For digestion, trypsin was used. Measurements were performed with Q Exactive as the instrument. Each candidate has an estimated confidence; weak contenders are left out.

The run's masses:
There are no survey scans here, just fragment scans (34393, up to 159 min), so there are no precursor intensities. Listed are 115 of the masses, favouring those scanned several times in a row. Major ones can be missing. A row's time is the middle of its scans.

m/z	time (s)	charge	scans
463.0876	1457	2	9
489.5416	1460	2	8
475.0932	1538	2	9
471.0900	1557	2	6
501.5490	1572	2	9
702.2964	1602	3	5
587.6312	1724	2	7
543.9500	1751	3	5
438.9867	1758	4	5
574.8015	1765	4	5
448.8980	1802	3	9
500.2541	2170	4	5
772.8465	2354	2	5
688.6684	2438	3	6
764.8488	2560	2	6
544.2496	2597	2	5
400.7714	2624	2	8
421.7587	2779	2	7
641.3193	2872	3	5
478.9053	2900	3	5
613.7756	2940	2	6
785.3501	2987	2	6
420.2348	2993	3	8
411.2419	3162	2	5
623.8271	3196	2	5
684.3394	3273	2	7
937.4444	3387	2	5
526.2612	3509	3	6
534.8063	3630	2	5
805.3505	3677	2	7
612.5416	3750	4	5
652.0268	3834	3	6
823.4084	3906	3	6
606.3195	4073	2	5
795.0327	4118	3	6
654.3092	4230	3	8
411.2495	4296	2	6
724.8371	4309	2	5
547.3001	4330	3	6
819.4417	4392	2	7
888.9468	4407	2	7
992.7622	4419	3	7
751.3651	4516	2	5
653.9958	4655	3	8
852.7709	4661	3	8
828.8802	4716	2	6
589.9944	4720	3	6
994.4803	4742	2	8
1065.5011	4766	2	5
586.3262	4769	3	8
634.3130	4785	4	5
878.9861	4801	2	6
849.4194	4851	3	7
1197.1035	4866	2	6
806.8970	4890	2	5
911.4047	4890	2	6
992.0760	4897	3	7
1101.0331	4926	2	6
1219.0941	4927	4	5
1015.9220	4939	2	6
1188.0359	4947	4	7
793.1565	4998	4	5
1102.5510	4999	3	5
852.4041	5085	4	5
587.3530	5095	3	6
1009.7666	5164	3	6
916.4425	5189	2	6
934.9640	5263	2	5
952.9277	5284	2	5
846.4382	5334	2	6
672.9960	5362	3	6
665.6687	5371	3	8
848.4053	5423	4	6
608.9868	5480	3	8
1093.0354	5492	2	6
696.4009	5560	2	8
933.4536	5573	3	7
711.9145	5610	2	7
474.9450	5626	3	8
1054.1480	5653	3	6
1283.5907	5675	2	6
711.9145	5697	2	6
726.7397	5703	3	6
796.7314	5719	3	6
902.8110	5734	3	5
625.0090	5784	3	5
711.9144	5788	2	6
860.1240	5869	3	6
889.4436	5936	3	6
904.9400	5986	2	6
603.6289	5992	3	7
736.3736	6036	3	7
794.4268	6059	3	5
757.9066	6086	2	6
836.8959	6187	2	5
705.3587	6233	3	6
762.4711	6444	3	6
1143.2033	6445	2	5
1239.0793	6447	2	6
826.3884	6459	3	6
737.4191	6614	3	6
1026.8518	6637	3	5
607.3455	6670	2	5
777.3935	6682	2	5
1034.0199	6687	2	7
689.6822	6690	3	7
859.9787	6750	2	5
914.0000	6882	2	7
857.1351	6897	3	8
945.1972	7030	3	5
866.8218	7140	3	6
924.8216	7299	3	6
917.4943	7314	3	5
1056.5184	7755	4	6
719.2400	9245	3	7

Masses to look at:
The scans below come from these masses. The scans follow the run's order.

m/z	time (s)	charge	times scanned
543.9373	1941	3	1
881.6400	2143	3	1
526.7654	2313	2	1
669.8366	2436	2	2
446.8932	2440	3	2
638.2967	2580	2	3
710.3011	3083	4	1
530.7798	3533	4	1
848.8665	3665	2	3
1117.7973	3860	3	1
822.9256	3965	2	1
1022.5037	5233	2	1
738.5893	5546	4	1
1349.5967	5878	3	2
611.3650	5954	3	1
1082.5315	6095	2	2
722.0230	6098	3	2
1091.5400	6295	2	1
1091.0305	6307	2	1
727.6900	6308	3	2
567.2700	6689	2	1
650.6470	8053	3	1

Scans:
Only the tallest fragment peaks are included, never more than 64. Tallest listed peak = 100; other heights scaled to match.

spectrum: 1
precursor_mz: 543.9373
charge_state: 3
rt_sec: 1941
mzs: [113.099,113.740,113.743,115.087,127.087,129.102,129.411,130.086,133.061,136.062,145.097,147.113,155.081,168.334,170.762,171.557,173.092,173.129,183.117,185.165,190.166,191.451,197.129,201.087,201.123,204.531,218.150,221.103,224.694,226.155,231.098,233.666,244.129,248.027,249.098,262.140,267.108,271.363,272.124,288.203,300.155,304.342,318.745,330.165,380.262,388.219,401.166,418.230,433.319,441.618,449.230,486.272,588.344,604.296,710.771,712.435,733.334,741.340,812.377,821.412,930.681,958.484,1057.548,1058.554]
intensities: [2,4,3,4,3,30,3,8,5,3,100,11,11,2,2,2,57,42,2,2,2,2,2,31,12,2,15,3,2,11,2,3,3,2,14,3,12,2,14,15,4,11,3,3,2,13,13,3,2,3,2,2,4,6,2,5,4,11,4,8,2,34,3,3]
Candidates:
#1 TAAEAEVPKEGEAEAK, 0.99
Assigned peaks: 129.102 -> y1-H2O, 130.086 -> y1-NH3, 145.097 -> a2, 147.113 -> y1, 155.081 -> b2-H2O, 173.092 -> b2, 197.129 -> int(VP), 201.087 -> int(AE), 201.123 -> y2-NH3, 218.150 -> y2, 226.155 -> int(PK), 244.129 -> b3, 272.124 -> int(AAE), 300.155 -> int(AEV), 330.165 -> y3-NH3, 401.166 -> int(AEAE), 418.230 -> y4, 604.296 -> y6, 733.334 -> y7, 958.484 -> y9, 1057.548 -> y10, 1058.554 -> y10 isotope

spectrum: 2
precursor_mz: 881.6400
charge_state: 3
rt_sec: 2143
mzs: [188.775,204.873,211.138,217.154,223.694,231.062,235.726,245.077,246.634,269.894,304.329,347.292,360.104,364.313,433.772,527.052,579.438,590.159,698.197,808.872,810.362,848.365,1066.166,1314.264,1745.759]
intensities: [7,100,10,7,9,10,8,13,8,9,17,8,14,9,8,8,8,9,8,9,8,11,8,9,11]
Candidates: unidentified

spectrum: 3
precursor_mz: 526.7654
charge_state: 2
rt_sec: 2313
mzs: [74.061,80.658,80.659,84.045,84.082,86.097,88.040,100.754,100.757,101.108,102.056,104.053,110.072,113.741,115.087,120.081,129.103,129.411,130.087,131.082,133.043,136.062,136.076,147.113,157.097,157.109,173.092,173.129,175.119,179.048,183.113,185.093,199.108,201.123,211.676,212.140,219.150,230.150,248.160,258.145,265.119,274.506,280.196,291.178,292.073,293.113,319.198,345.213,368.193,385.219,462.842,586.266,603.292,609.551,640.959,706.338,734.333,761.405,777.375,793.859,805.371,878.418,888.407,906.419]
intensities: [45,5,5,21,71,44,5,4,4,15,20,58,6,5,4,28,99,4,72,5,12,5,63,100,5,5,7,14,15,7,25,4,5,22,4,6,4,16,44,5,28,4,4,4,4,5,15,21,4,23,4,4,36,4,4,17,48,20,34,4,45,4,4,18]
Candidates:
#1 RIDMSMATK, 0.99
Assigned peaks: 74.061 -> imm. T, 84.082 -> imm. K-NH3, 86.097 -> imm. L/I, 88.040 -> imm. D, 101.108 -> imm. K, 104.053 -> imm. M, 129.103 -> y1-H2O, 130.087 -> y1-NH3, 147.113 -> y1, 173.092 -> int(AT), 230.150 -> y2-H2O, 248.160 -> y2, 319.198 -> y3, 368.193 -> b3-NH3, 385.219 -> b3, 586.266 -> b5-NH3, 603.292 -> b5, 706.338 -> a6, 734.333 -> b6, 777.375 -> a7, 805.371 -> b7, 878.418 -> y8-H2O, 888.407 -> b8-H2O, 906.419 -> b8

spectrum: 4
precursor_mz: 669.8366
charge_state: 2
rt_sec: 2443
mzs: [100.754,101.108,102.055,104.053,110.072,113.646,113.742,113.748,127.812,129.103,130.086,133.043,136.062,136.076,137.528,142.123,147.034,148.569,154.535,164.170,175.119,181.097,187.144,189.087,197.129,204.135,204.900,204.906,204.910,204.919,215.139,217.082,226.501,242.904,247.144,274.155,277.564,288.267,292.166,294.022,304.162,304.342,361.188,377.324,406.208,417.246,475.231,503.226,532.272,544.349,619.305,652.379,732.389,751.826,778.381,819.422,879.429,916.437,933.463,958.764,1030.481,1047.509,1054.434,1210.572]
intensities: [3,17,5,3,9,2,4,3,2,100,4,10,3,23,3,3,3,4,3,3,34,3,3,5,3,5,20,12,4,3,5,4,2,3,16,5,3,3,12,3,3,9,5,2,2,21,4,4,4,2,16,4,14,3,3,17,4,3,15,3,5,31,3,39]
Candidates:
#1 KYNNSLSDIER, 0.99
Assigned peaks: 101.108 -> a1, 102.055 -> imm. E, 136.076 -> imm. Y, 175.119 -> y1, 274.155 -> b2-H2O, 292.166 -> b2, 304.162 -> y2, 406.208 -> b3, 417.246 -> y3, 503.226 -> b4-NH3, 532.272 -> y4, 619.305 -> y5, 732.389 -> y6, 819.422 -> y7, 916.437 -> y8-NH3, 933.463 -> y8, 1030.481 -> y9-NH3, 1047.509 -> y9, 1210.572 -> y10

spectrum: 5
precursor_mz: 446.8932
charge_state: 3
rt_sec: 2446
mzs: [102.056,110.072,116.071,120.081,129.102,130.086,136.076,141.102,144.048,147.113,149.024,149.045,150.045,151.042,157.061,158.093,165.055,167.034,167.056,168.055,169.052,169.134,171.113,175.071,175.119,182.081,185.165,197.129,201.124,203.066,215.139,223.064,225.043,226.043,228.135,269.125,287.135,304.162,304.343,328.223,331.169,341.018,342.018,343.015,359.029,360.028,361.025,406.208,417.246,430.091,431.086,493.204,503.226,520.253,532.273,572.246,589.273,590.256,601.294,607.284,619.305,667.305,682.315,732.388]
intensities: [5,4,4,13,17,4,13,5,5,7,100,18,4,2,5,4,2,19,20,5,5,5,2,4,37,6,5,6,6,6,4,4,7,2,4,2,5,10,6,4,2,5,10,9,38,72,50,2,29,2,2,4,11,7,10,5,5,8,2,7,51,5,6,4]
The same neutral mass as scan 4, at another charge and at about the same time. The peaks in common include scan 4's b3, y1, y2, y3, y4, y5 and y6.
Candidates:
#1 KYNNSLSDIER, 0.99
Assigned peaks: 102.056 -> imm. E, 136.076 -> imm. Y, 158.093 -> y1-NH3, 175.119 -> y1, 287.135 -> y2-NH3, 304.162 -> y2, 406.208 -> b3, 417.246 -> y3, 503.226 -> b4-NH3, 520.253 -> b4, 532.273 -> y4, 589.273 -> b5-H2O, 590.256 -> b5-NH3, 601.294 -> y5-H2O, 607.284 -> b5, 619.305 -> y5, 732.388 -> y6

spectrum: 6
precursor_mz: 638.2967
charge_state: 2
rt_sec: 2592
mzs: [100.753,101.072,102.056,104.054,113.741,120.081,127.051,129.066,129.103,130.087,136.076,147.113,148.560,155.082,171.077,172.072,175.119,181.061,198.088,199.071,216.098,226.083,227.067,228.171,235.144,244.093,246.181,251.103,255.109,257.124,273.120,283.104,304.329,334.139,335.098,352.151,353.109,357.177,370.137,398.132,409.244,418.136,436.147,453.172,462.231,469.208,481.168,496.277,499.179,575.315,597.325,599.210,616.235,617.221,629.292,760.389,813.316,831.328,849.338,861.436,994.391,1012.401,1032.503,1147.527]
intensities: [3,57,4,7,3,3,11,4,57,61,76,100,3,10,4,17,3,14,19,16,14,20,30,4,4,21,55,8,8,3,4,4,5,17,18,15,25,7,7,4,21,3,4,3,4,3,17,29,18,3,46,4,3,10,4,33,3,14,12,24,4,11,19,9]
Candidates: unknown

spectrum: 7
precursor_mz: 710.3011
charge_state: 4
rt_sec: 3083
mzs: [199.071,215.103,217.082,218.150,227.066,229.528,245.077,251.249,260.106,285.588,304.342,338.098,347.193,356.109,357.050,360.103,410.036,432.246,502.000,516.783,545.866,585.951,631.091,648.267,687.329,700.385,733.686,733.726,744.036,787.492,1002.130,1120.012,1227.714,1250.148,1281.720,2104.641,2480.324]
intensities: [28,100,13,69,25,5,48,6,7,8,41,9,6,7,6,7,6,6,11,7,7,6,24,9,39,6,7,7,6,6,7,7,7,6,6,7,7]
Candidates:
#1 DVEDEDEGEEEARETFRDPNEEAK, 0.60
Assigned peaks: 215.103 -> b2, 218.150 -> y2, 347.193 -> y3, 360.103 -> int(DED), 687.329 -> y6

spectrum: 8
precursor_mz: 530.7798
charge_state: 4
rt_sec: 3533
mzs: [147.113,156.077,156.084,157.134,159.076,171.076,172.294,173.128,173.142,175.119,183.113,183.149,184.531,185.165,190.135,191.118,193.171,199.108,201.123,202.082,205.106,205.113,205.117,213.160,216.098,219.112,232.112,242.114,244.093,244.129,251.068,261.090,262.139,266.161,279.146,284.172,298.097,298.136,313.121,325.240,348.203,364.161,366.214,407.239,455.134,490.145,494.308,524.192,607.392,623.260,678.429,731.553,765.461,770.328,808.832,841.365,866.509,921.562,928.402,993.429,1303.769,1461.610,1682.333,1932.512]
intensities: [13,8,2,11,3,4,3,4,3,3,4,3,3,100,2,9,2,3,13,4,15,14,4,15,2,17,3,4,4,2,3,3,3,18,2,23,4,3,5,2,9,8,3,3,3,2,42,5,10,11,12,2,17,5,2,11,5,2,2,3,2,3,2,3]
Candidates:
#1 VIPEHC(+57.02)VFASNTSALPIHK, 0.90
Assigned peaks: 147.113 -> y1, 159.076 -> int(AS), 185.165 -> a2, 191.118 -> int(FA-CO), 202.082 -> int(SN), 213.160 -> b2, 216.098 -> int(NT), 219.112 -> int(FA), 266.161 -> y2-H2O, 284.172 -> y2, 298.097 -> int(HC(+57.02)), 348.203 -> int(PIH), 364.161 -> int(PEH), 494.308 -> y4, 524.192 -> int(PEHC(+57.02)), 607.392 -> y5, 623.260 -> int(PEHC(+57.02)V), 678.429 -> y6, 765.461 -> y7, 770.328 -> int(PEHC(+57.02)VF), 866.509 -> y8

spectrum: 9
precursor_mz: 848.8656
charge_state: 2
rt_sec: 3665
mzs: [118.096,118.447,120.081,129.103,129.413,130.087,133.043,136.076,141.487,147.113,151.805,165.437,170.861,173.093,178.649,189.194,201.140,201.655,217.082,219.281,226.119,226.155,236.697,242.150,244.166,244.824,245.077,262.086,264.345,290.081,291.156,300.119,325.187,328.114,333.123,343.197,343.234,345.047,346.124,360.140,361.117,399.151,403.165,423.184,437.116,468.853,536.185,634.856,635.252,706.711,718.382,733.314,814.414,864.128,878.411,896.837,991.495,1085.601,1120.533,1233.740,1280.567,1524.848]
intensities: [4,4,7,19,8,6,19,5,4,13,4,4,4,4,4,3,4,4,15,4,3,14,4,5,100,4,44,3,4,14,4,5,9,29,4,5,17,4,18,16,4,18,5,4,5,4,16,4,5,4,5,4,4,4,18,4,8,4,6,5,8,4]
Candidates:
#1 DETAC(+57.02)EIC(+57.02)EM(+15.99)VVPK, 0.99
Assigned peaks: 129.103 -> y1-H2O, 130.087 -> y1-NH3, 133.043 -> imm. C(cam), 147.113 -> y1, 173.093 -> int(TA), 217.082 -> a2, 226.155 -> y2-H2O, 244.166 -> y2, 245.077 -> b2, 262.086 -> int(C(+57.02)E-CO), 290.081 -> int(C(+57.02)E), 328.114 -> b3-H2O, 333.123 -> int(TAC(+57.02)), 343.234 -> y3, 346.124 -> b3, 361.117 -> int(AC(+57.02)E), 399.151 -> b4-H2O, 403.165 -> int(C(+57.02)EI), 437.116 -> int(C(+57.02)EM(+15.99)), 536.185 -> int(C(+57.02)EM(+15.99)V), 718.382 -> y6, 814.414 -> y7-CH4SO, 878.411 -> y7, 991.495 -> y8, 1120.533 -> y9, 1280.567 -> y10

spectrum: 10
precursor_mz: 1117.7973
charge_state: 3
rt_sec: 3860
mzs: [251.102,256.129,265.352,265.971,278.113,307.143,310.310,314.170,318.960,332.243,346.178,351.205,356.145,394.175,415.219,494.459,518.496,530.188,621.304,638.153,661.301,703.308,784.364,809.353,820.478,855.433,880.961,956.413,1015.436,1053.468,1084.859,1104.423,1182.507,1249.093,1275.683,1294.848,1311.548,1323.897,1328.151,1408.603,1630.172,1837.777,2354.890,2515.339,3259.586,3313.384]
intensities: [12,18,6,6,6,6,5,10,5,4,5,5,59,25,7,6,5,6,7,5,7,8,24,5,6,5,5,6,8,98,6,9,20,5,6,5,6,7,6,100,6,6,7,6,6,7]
Candidates:
#1 AEITC(+57.02)QDNGDGSC(+57.02)SVSYVPEEPGDYNISC(+57.02)K, 0.90
Assigned peaks: 251.102 -> int(SY), 278.113 -> int(YN), 307.143 -> y2, 314.170 -> b3, 356.145 -> int(PEE), 394.175 -> y3, 415.219 -> b4, 621.304 -> y5, 703.308 -> b6, 784.364 -> y6, 956.413 -> y8, 1053.468 -> y9, 1104.423 -> b10, 1182.507 -> y10, 1311.548 -> y11, 1408.603 -> y12

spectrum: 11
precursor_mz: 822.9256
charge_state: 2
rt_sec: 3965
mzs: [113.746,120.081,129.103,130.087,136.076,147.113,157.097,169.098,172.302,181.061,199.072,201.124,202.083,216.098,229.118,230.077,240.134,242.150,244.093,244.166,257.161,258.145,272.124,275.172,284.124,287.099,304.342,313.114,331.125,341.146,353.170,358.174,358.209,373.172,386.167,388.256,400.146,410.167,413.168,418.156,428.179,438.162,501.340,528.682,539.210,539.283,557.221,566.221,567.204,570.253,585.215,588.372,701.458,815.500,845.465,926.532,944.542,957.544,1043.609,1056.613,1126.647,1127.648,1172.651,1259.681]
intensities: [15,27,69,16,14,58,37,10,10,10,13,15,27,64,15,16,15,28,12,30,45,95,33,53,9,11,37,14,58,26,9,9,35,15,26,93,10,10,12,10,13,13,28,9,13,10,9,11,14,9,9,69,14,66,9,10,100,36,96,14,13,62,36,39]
Candidates:
#1 VGDNTDVENLSLLQK, 0.99
Assigned peaks: 129.103 -> a2, 130.087 -> y1-NH3, 147.113 -> y1, 157.097 -> b2, 201.124 -> int(LS), 202.083 -> int(DN-CO), 216.098 -> int(NT), 229.118 -> int(VE), 230.077 -> int(DN), 242.150 -> int(LQ), 244.093 -> int(EN), 257.161 -> y2-H2O, 258.145 -> y2-NH3, 272.124 -> b3, 275.172 -> y2, 287.099 -> int(GDN), 313.114 -> int(DNT-H2O), 331.125 -> int(DNT), 358.174 -> a4, 386.167 -> b4, 388.256 -> y3, 501.340 -> y4, 585.215 -> b6-NH3, 588.372 -> y5, 701.458 -> y6, 815.500 -> y7, 926.532 -> y8-H2O, 944.542 -> y8, 1043.609 -> y9, 1259.681 -> y11

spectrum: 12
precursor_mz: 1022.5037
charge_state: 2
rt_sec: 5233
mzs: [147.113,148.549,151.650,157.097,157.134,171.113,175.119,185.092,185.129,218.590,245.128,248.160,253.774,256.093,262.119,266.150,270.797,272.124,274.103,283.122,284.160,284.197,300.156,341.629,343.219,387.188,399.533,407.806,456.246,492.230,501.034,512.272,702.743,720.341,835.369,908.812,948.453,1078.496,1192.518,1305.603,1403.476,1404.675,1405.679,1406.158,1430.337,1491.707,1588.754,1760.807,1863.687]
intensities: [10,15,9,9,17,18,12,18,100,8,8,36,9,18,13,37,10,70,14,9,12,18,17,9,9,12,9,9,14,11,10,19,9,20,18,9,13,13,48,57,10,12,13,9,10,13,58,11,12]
Candidates:
#1 LAVGDPSVLDELDLDEDTK, 0.99
Assigned peaks: 147.113 -> y1, 157.097 -> int(VG), 157.134 -> a2, 171.113 -> int(AV), 185.092 -> int(PS), 185.129 -> b2, 248.160 -> y2, 266.150 -> int(PSV-H2O), 272.124 -> int(VGD), 284.160 -> int(PSV), 284.197 -> b3, 456.246 -> b5, 492.230 -> y4, 512.272 -> int(PSVLD), 720.341 -> y6, 835.369 -> y7, 948.453 -> y8, 1192.518 -> y10, 1305.603 -> y11, 1404.675 -> y12, 1405.679 -> y12 isotope, 1491.707 -> y13, 1588.754 -> y14, 1760.807 -> y16

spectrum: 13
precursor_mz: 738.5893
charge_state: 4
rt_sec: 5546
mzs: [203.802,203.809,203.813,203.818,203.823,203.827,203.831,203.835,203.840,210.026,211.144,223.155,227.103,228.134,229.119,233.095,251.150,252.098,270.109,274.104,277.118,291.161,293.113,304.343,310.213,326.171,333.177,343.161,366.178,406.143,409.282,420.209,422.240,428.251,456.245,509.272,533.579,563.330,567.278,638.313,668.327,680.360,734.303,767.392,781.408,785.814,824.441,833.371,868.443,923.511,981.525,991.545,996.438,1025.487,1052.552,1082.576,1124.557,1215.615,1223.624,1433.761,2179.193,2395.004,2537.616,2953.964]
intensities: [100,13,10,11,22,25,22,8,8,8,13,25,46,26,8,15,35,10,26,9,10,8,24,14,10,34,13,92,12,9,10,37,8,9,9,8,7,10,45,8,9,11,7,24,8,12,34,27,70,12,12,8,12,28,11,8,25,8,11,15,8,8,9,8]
Candidates:
#1 HIDC(+57.02)AYAYSNEDEIGETLTSIFSEGK picked at isotope +2, 0.85
Assigned peaks: 223.155 -> a2, 251.150 -> b2, 274.104 -> int(SEG), 333.177 -> y3, 366.178 -> b3, 420.209 -> y4, 567.278 -> y5, 680.360 -> y6, 767.392 -> y7, 868.443 -> y8, 981.525 -> y9, 1082.576 -> y10

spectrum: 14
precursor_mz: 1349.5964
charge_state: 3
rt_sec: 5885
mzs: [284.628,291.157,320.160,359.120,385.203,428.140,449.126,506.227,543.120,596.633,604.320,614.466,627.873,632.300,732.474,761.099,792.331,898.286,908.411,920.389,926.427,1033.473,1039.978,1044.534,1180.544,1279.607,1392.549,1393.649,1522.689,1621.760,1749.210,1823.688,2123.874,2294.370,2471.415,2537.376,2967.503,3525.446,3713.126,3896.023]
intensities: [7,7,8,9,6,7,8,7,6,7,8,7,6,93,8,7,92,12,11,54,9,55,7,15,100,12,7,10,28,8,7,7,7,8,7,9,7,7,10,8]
Candidates:
#1 ATYGDVGYVSTC(+57.02)TC(+57.02)C(+57.02)QPYLTQVENVFLQC(+57.02)PSGESR, 0.90
Assigned peaks: 320.160 -> int(VGY), 449.126 -> int(C(+57.02)C(+57.02)Q), 632.300 -> y6, 792.331 -> y7, 908.411 -> b9-H2O, 920.389 -> y8, 926.427 -> b9, 1033.473 -> y9, 1180.544 -> y10, 1279.607 -> y11, 1393.649 -> y12, 1522.689 -> y13, 1621.760 -> y14, 1823.688 -> b16

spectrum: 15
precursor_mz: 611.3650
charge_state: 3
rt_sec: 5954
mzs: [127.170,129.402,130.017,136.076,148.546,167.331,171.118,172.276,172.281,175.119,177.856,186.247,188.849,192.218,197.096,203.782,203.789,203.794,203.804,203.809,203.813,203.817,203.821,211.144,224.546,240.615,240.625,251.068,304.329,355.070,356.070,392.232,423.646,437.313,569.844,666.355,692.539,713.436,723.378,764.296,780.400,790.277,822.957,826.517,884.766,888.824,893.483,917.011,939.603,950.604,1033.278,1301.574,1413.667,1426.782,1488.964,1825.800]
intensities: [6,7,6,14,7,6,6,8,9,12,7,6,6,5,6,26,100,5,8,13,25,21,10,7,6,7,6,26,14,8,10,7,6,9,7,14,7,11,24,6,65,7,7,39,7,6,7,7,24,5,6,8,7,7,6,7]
Candidates:
#1 KFNLPLLILGGGGYTIR, 0.90
Assigned peaks: 136.076 -> imm. Y, 175.119 -> y1, 437.313 -> int(LPLL), 666.355 -> y6, 713.436 -> b6, 723.378 -> y7, 780.400 -> y8, 826.517 -> b7, 893.483 -> y9, 939.603 -> b8

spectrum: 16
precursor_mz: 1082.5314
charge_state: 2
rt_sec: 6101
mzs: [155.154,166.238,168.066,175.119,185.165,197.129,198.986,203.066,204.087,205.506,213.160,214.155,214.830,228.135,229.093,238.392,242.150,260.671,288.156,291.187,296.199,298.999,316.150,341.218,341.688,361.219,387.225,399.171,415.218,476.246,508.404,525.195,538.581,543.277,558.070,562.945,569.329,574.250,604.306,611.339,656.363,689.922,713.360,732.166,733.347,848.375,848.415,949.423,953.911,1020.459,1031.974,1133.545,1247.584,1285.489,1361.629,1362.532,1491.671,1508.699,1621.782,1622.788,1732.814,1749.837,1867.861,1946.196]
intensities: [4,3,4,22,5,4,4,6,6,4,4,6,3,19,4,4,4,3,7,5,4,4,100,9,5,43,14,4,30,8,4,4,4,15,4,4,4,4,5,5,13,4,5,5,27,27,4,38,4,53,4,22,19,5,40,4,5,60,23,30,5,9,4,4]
Candidates:
#1 SDLVQLFNNLATDEQDSVR, 0.99
Assigned peaks: 175.119 -> y1, 185.165 -> int(LV-CO), 203.066 -> b2, 213.160 -> int(LV), 214.155 -> int(QL-CO), 228.135 -> int(VQ), 229.093 -> int(NN), 242.150 -> int(QL), 288.156 -> a3, 316.150 -> b3, 341.218 -> int(LVQ), 361.219 -> y3, 387.225 -> a4, 415.218 -> b4, 476.246 -> y4, 543.277 -> b5, 604.306 -> y5, 656.363 -> b6, 733.347 -> y6, 848.375 -> y7, 949.423 -> y8, 1020.459 -> y9, 1133.545 -> y10, 1247.584 -> y11, 1361.629 -> y12, 1491.671 -> y13-NH3, 1508.699 -> y13, 1621.782 -> y14, 1622.788 -> y14 isotope, 1732.814 -> y15-NH3, 1749.837 -> y15

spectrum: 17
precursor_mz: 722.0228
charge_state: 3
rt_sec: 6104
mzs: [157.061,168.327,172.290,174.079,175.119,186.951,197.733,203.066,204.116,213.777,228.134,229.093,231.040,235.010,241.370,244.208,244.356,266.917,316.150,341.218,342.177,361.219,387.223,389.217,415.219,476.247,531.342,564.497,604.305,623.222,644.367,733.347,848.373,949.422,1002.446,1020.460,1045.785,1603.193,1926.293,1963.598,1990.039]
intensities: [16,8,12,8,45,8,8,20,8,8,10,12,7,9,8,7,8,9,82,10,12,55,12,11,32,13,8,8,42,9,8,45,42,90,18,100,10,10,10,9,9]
The same neutral mass as scan 16, at another charge and at about the same time. Recurring here: scan 16's y1, y3, y4, y5, y6, y7, y8 and y9.
Candidates:
#1 SDLVQLFNNLATDEQDSVR, 0.99
Assigned peaks: 175.119 -> y1, 203.066 -> b2, 228.134 -> int(VQ), 229.093 -> int(NN), 316.150 -> b3, 341.218 -> int(LVQ), 342.177 -> int(NNL), 361.219 -> y3, 387.223 -> a4, 389.217 -> int(QLF), 415.219 -> b4, 476.247 -> y4, 604.305 -> y5, 733.347 -> y6, 848.373 -> y7, 949.422 -> y8, 1002.446 -> y9-H2O, 1020.460 -> y9

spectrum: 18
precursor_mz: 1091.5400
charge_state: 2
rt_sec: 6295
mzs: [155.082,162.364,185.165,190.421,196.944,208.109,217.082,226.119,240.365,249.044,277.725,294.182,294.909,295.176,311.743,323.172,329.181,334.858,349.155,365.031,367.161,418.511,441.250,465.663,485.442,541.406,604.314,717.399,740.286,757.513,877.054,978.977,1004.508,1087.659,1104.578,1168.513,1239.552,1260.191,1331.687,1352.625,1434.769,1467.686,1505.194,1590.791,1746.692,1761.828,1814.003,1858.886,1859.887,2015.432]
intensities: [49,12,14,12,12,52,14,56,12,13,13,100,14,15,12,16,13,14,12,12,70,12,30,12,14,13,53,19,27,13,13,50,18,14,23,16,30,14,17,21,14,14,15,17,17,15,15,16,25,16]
Candidates:
#1 GPAPPGDGSNDIVSEALYFFK picked at isotope +1, 0.80
#2 GPAPPGDGSN(+0.98)DIVSEALYFFK, 0.10
A deamidated peptide is hard to tell from a heavier isotope of the unmodified one.
Assigned peaks for the first candidate: 155.082 -> b2, 208.109 -> b3-H2O, 226.119 -> b3, 294.182 -> y2, 295.176 -> a4, 323.172 -> b4, 367.161 -> int(PPGD), 441.250 -> y3, 604.314 -> y4, 717.399 -> y5, 1004.508 -> y8, 1331.687 -> y11, 1761.828 -> y16, 1858.886 -> y17, 1859.887 -> y17 isotope

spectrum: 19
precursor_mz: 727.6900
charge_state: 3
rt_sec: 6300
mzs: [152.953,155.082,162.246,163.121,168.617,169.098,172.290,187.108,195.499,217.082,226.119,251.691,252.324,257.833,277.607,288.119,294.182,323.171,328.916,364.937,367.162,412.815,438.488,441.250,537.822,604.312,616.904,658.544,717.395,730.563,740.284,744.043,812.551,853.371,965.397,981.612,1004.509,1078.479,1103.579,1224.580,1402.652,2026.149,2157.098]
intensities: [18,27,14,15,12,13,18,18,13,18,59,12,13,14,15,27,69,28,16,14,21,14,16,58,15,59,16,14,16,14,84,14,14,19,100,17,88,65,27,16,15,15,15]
Candidates:
#1 GPAPPGDGSNDIVSEALYFFK, 0.99
Assigned peaks: 155.082 -> b2, 169.098 -> int(PA), 187.108 -> int(VS), 217.082 -> int(SE), 226.119 -> b3, 288.119 -> int(SEA), 294.182 -> y2, 323.171 -> b4, 367.162 -> int(PPGD), 441.250 -> y3, 604.312 -> y4, 717.395 -> y5, 965.397 -> b11, 1004.509 -> y8, 1078.479 -> b12, 1103.579 -> y9

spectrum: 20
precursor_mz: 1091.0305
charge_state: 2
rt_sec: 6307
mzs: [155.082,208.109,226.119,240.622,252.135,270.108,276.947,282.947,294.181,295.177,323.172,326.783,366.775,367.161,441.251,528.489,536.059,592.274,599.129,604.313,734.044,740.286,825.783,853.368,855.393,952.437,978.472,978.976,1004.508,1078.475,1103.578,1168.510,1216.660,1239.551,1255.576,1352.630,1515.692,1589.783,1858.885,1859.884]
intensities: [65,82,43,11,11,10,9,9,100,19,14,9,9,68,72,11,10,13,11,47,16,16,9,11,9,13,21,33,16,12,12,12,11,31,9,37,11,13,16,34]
The same neutral mass as scan 19, in a different charge state and at about the same time. Recurring here: that scan's b3, b4, b12, y2, y3, y4, y8 and y9.
Candidates:
#1 GPAPPGDGSNDIVSEALYFFK, 0.99
Assigned peaks: 155.082 -> b2, 208.109 -> b3-H2O, 226.119 -> b3, 252.135 -> int(PPG), 270.108 -> int(PGD), 294.181 -> y2, 295.177 -> a4, 323.172 -> b4, 367.161 -> int(PPGD), 441.251 -> y3, 592.274 -> b7, 604.313 -> y4, 978.472 -> y18++, 978.976 -> y18++ isotope, 1004.508 -> y8, 1078.475 -> b12, 1103.578 -> y9, 1216.660 -> y10, 1589.783 -> y14, 1858.885 -> y17, 1859.884 -> y17 isotope

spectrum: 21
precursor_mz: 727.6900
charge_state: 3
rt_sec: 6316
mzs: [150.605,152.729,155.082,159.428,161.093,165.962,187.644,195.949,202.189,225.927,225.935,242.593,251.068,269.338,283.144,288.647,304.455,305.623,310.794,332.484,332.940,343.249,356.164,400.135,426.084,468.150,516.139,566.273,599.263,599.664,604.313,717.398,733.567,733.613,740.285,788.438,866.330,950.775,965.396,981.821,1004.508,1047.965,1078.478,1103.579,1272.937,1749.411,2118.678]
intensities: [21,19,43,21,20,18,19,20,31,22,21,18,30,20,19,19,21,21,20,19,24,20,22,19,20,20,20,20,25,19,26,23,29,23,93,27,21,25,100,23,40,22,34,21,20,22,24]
The same precursor as scan 19 and at about the same time. The peaks in common include scan 19's b2, b11, b12, y4, y5, y8 and y9.
Candidates:
#1 GPAPPGDGSNDIVSEALYFFK, 0.90
Assigned peaks: 155.082 -> b2, 604.313 -> y4, 717.398 -> y5, 788.438 -> y6, 965.396 -> b11, 1004.508 -> y8, 1078.478 -> b12, 1103.579 -> y9

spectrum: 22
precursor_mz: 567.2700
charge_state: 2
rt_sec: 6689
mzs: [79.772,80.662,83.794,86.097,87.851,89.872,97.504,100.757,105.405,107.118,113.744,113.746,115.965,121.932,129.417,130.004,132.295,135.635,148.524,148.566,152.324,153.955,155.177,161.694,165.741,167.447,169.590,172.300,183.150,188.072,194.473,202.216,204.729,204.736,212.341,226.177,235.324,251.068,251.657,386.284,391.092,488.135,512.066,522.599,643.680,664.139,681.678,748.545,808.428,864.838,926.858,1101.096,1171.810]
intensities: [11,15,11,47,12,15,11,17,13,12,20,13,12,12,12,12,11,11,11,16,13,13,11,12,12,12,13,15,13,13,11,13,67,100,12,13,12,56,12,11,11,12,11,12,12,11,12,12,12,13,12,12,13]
Candidates:
#1 GHMNMFLQR, 0.30
Assigned peaks: 86.097 -> imm. L/I, 808.428 -> y6

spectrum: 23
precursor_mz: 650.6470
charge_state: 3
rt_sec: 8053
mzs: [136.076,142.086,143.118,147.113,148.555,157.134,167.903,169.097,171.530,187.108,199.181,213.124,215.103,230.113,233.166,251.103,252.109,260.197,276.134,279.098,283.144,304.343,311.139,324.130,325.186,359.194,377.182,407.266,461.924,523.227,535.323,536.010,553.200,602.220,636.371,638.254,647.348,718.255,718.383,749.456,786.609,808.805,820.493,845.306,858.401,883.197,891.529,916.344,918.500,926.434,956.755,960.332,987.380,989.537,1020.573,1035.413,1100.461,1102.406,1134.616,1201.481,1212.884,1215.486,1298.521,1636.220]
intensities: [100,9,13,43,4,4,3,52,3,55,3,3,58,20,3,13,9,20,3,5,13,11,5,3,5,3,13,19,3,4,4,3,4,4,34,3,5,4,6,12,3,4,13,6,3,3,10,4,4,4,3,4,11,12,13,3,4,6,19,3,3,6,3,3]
Candidates:
#1 VDYDGEHNEAAITQFIK, 0.99
Assigned peaks: 136.076 -> imm. Y, 147.113 -> y1, 187.108 -> a2, 215.103 -> b2, 230.113 -> int(TQ), 251.103 -> int(DY-CO), 252.109 -> int(HN), 260.197 -> y2, 276.134 -> int(QF), 279.098 -> int(DY), 324.130 -> int(GEH), 377.182 -> int(TQF), 407.266 -> y3, 535.323 -> y4, 636.371 -> y5, 749.456 -> y6, 820.493 -> y7, 891.529 -> y8, 1020.573 -> y9, 1134.616 -> y10, 1201.481 -> b11

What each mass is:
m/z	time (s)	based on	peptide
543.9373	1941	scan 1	TAAEAEVPKEGEAEAK
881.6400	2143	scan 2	unknown
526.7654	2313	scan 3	RIDMSMATK
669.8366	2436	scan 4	KYNNSLSDIER
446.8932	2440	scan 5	KYNNSLSDIER
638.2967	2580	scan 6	unknown
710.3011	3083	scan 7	DVEDEDEGEEEARETFRDPNEEAK (uncertain)
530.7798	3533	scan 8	VIPEHC(+57.02)VFASNTSALPIHK
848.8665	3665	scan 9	DETAC(+57.02)EIC(+57.02)EM(+15.99)VVPK
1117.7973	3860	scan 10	AEITC(+57.02)QDNGDGSC(+57.02)SVSYVPEEPGDYNISC(+57.02)K
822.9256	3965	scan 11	VGDNTDVENLSLLQK
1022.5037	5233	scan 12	LAVGDPSVLDELDLDEDTK
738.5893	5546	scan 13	HIDC(+57.02)AYAYSNEDEIGETLTSIFSEGK picked at isotope +2
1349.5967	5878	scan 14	ATYGDVGYVSTC(+57.02)TC(+57.02)C(+57.02)QPYLTQVENVFLQC(+57.02)PSGESR
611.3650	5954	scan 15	KFNLPLLILGGGGYTIR
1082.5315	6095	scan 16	SDLVQLFNNLATDEQDSVR
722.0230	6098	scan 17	SDLVQLFNNLATDEQDSVR
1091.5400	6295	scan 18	GPAPPGDGSNDIVSEALYFFK picked at isotope +1 (uncertain)
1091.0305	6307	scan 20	GPAPPGDGSNDIVSEALYFFK
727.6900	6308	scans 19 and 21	GPAPPGDGSNDIVSEALYFFK
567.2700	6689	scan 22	GHMNMFLQR (only a guess)
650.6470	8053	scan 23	VDYDGEHNEAAITQFIK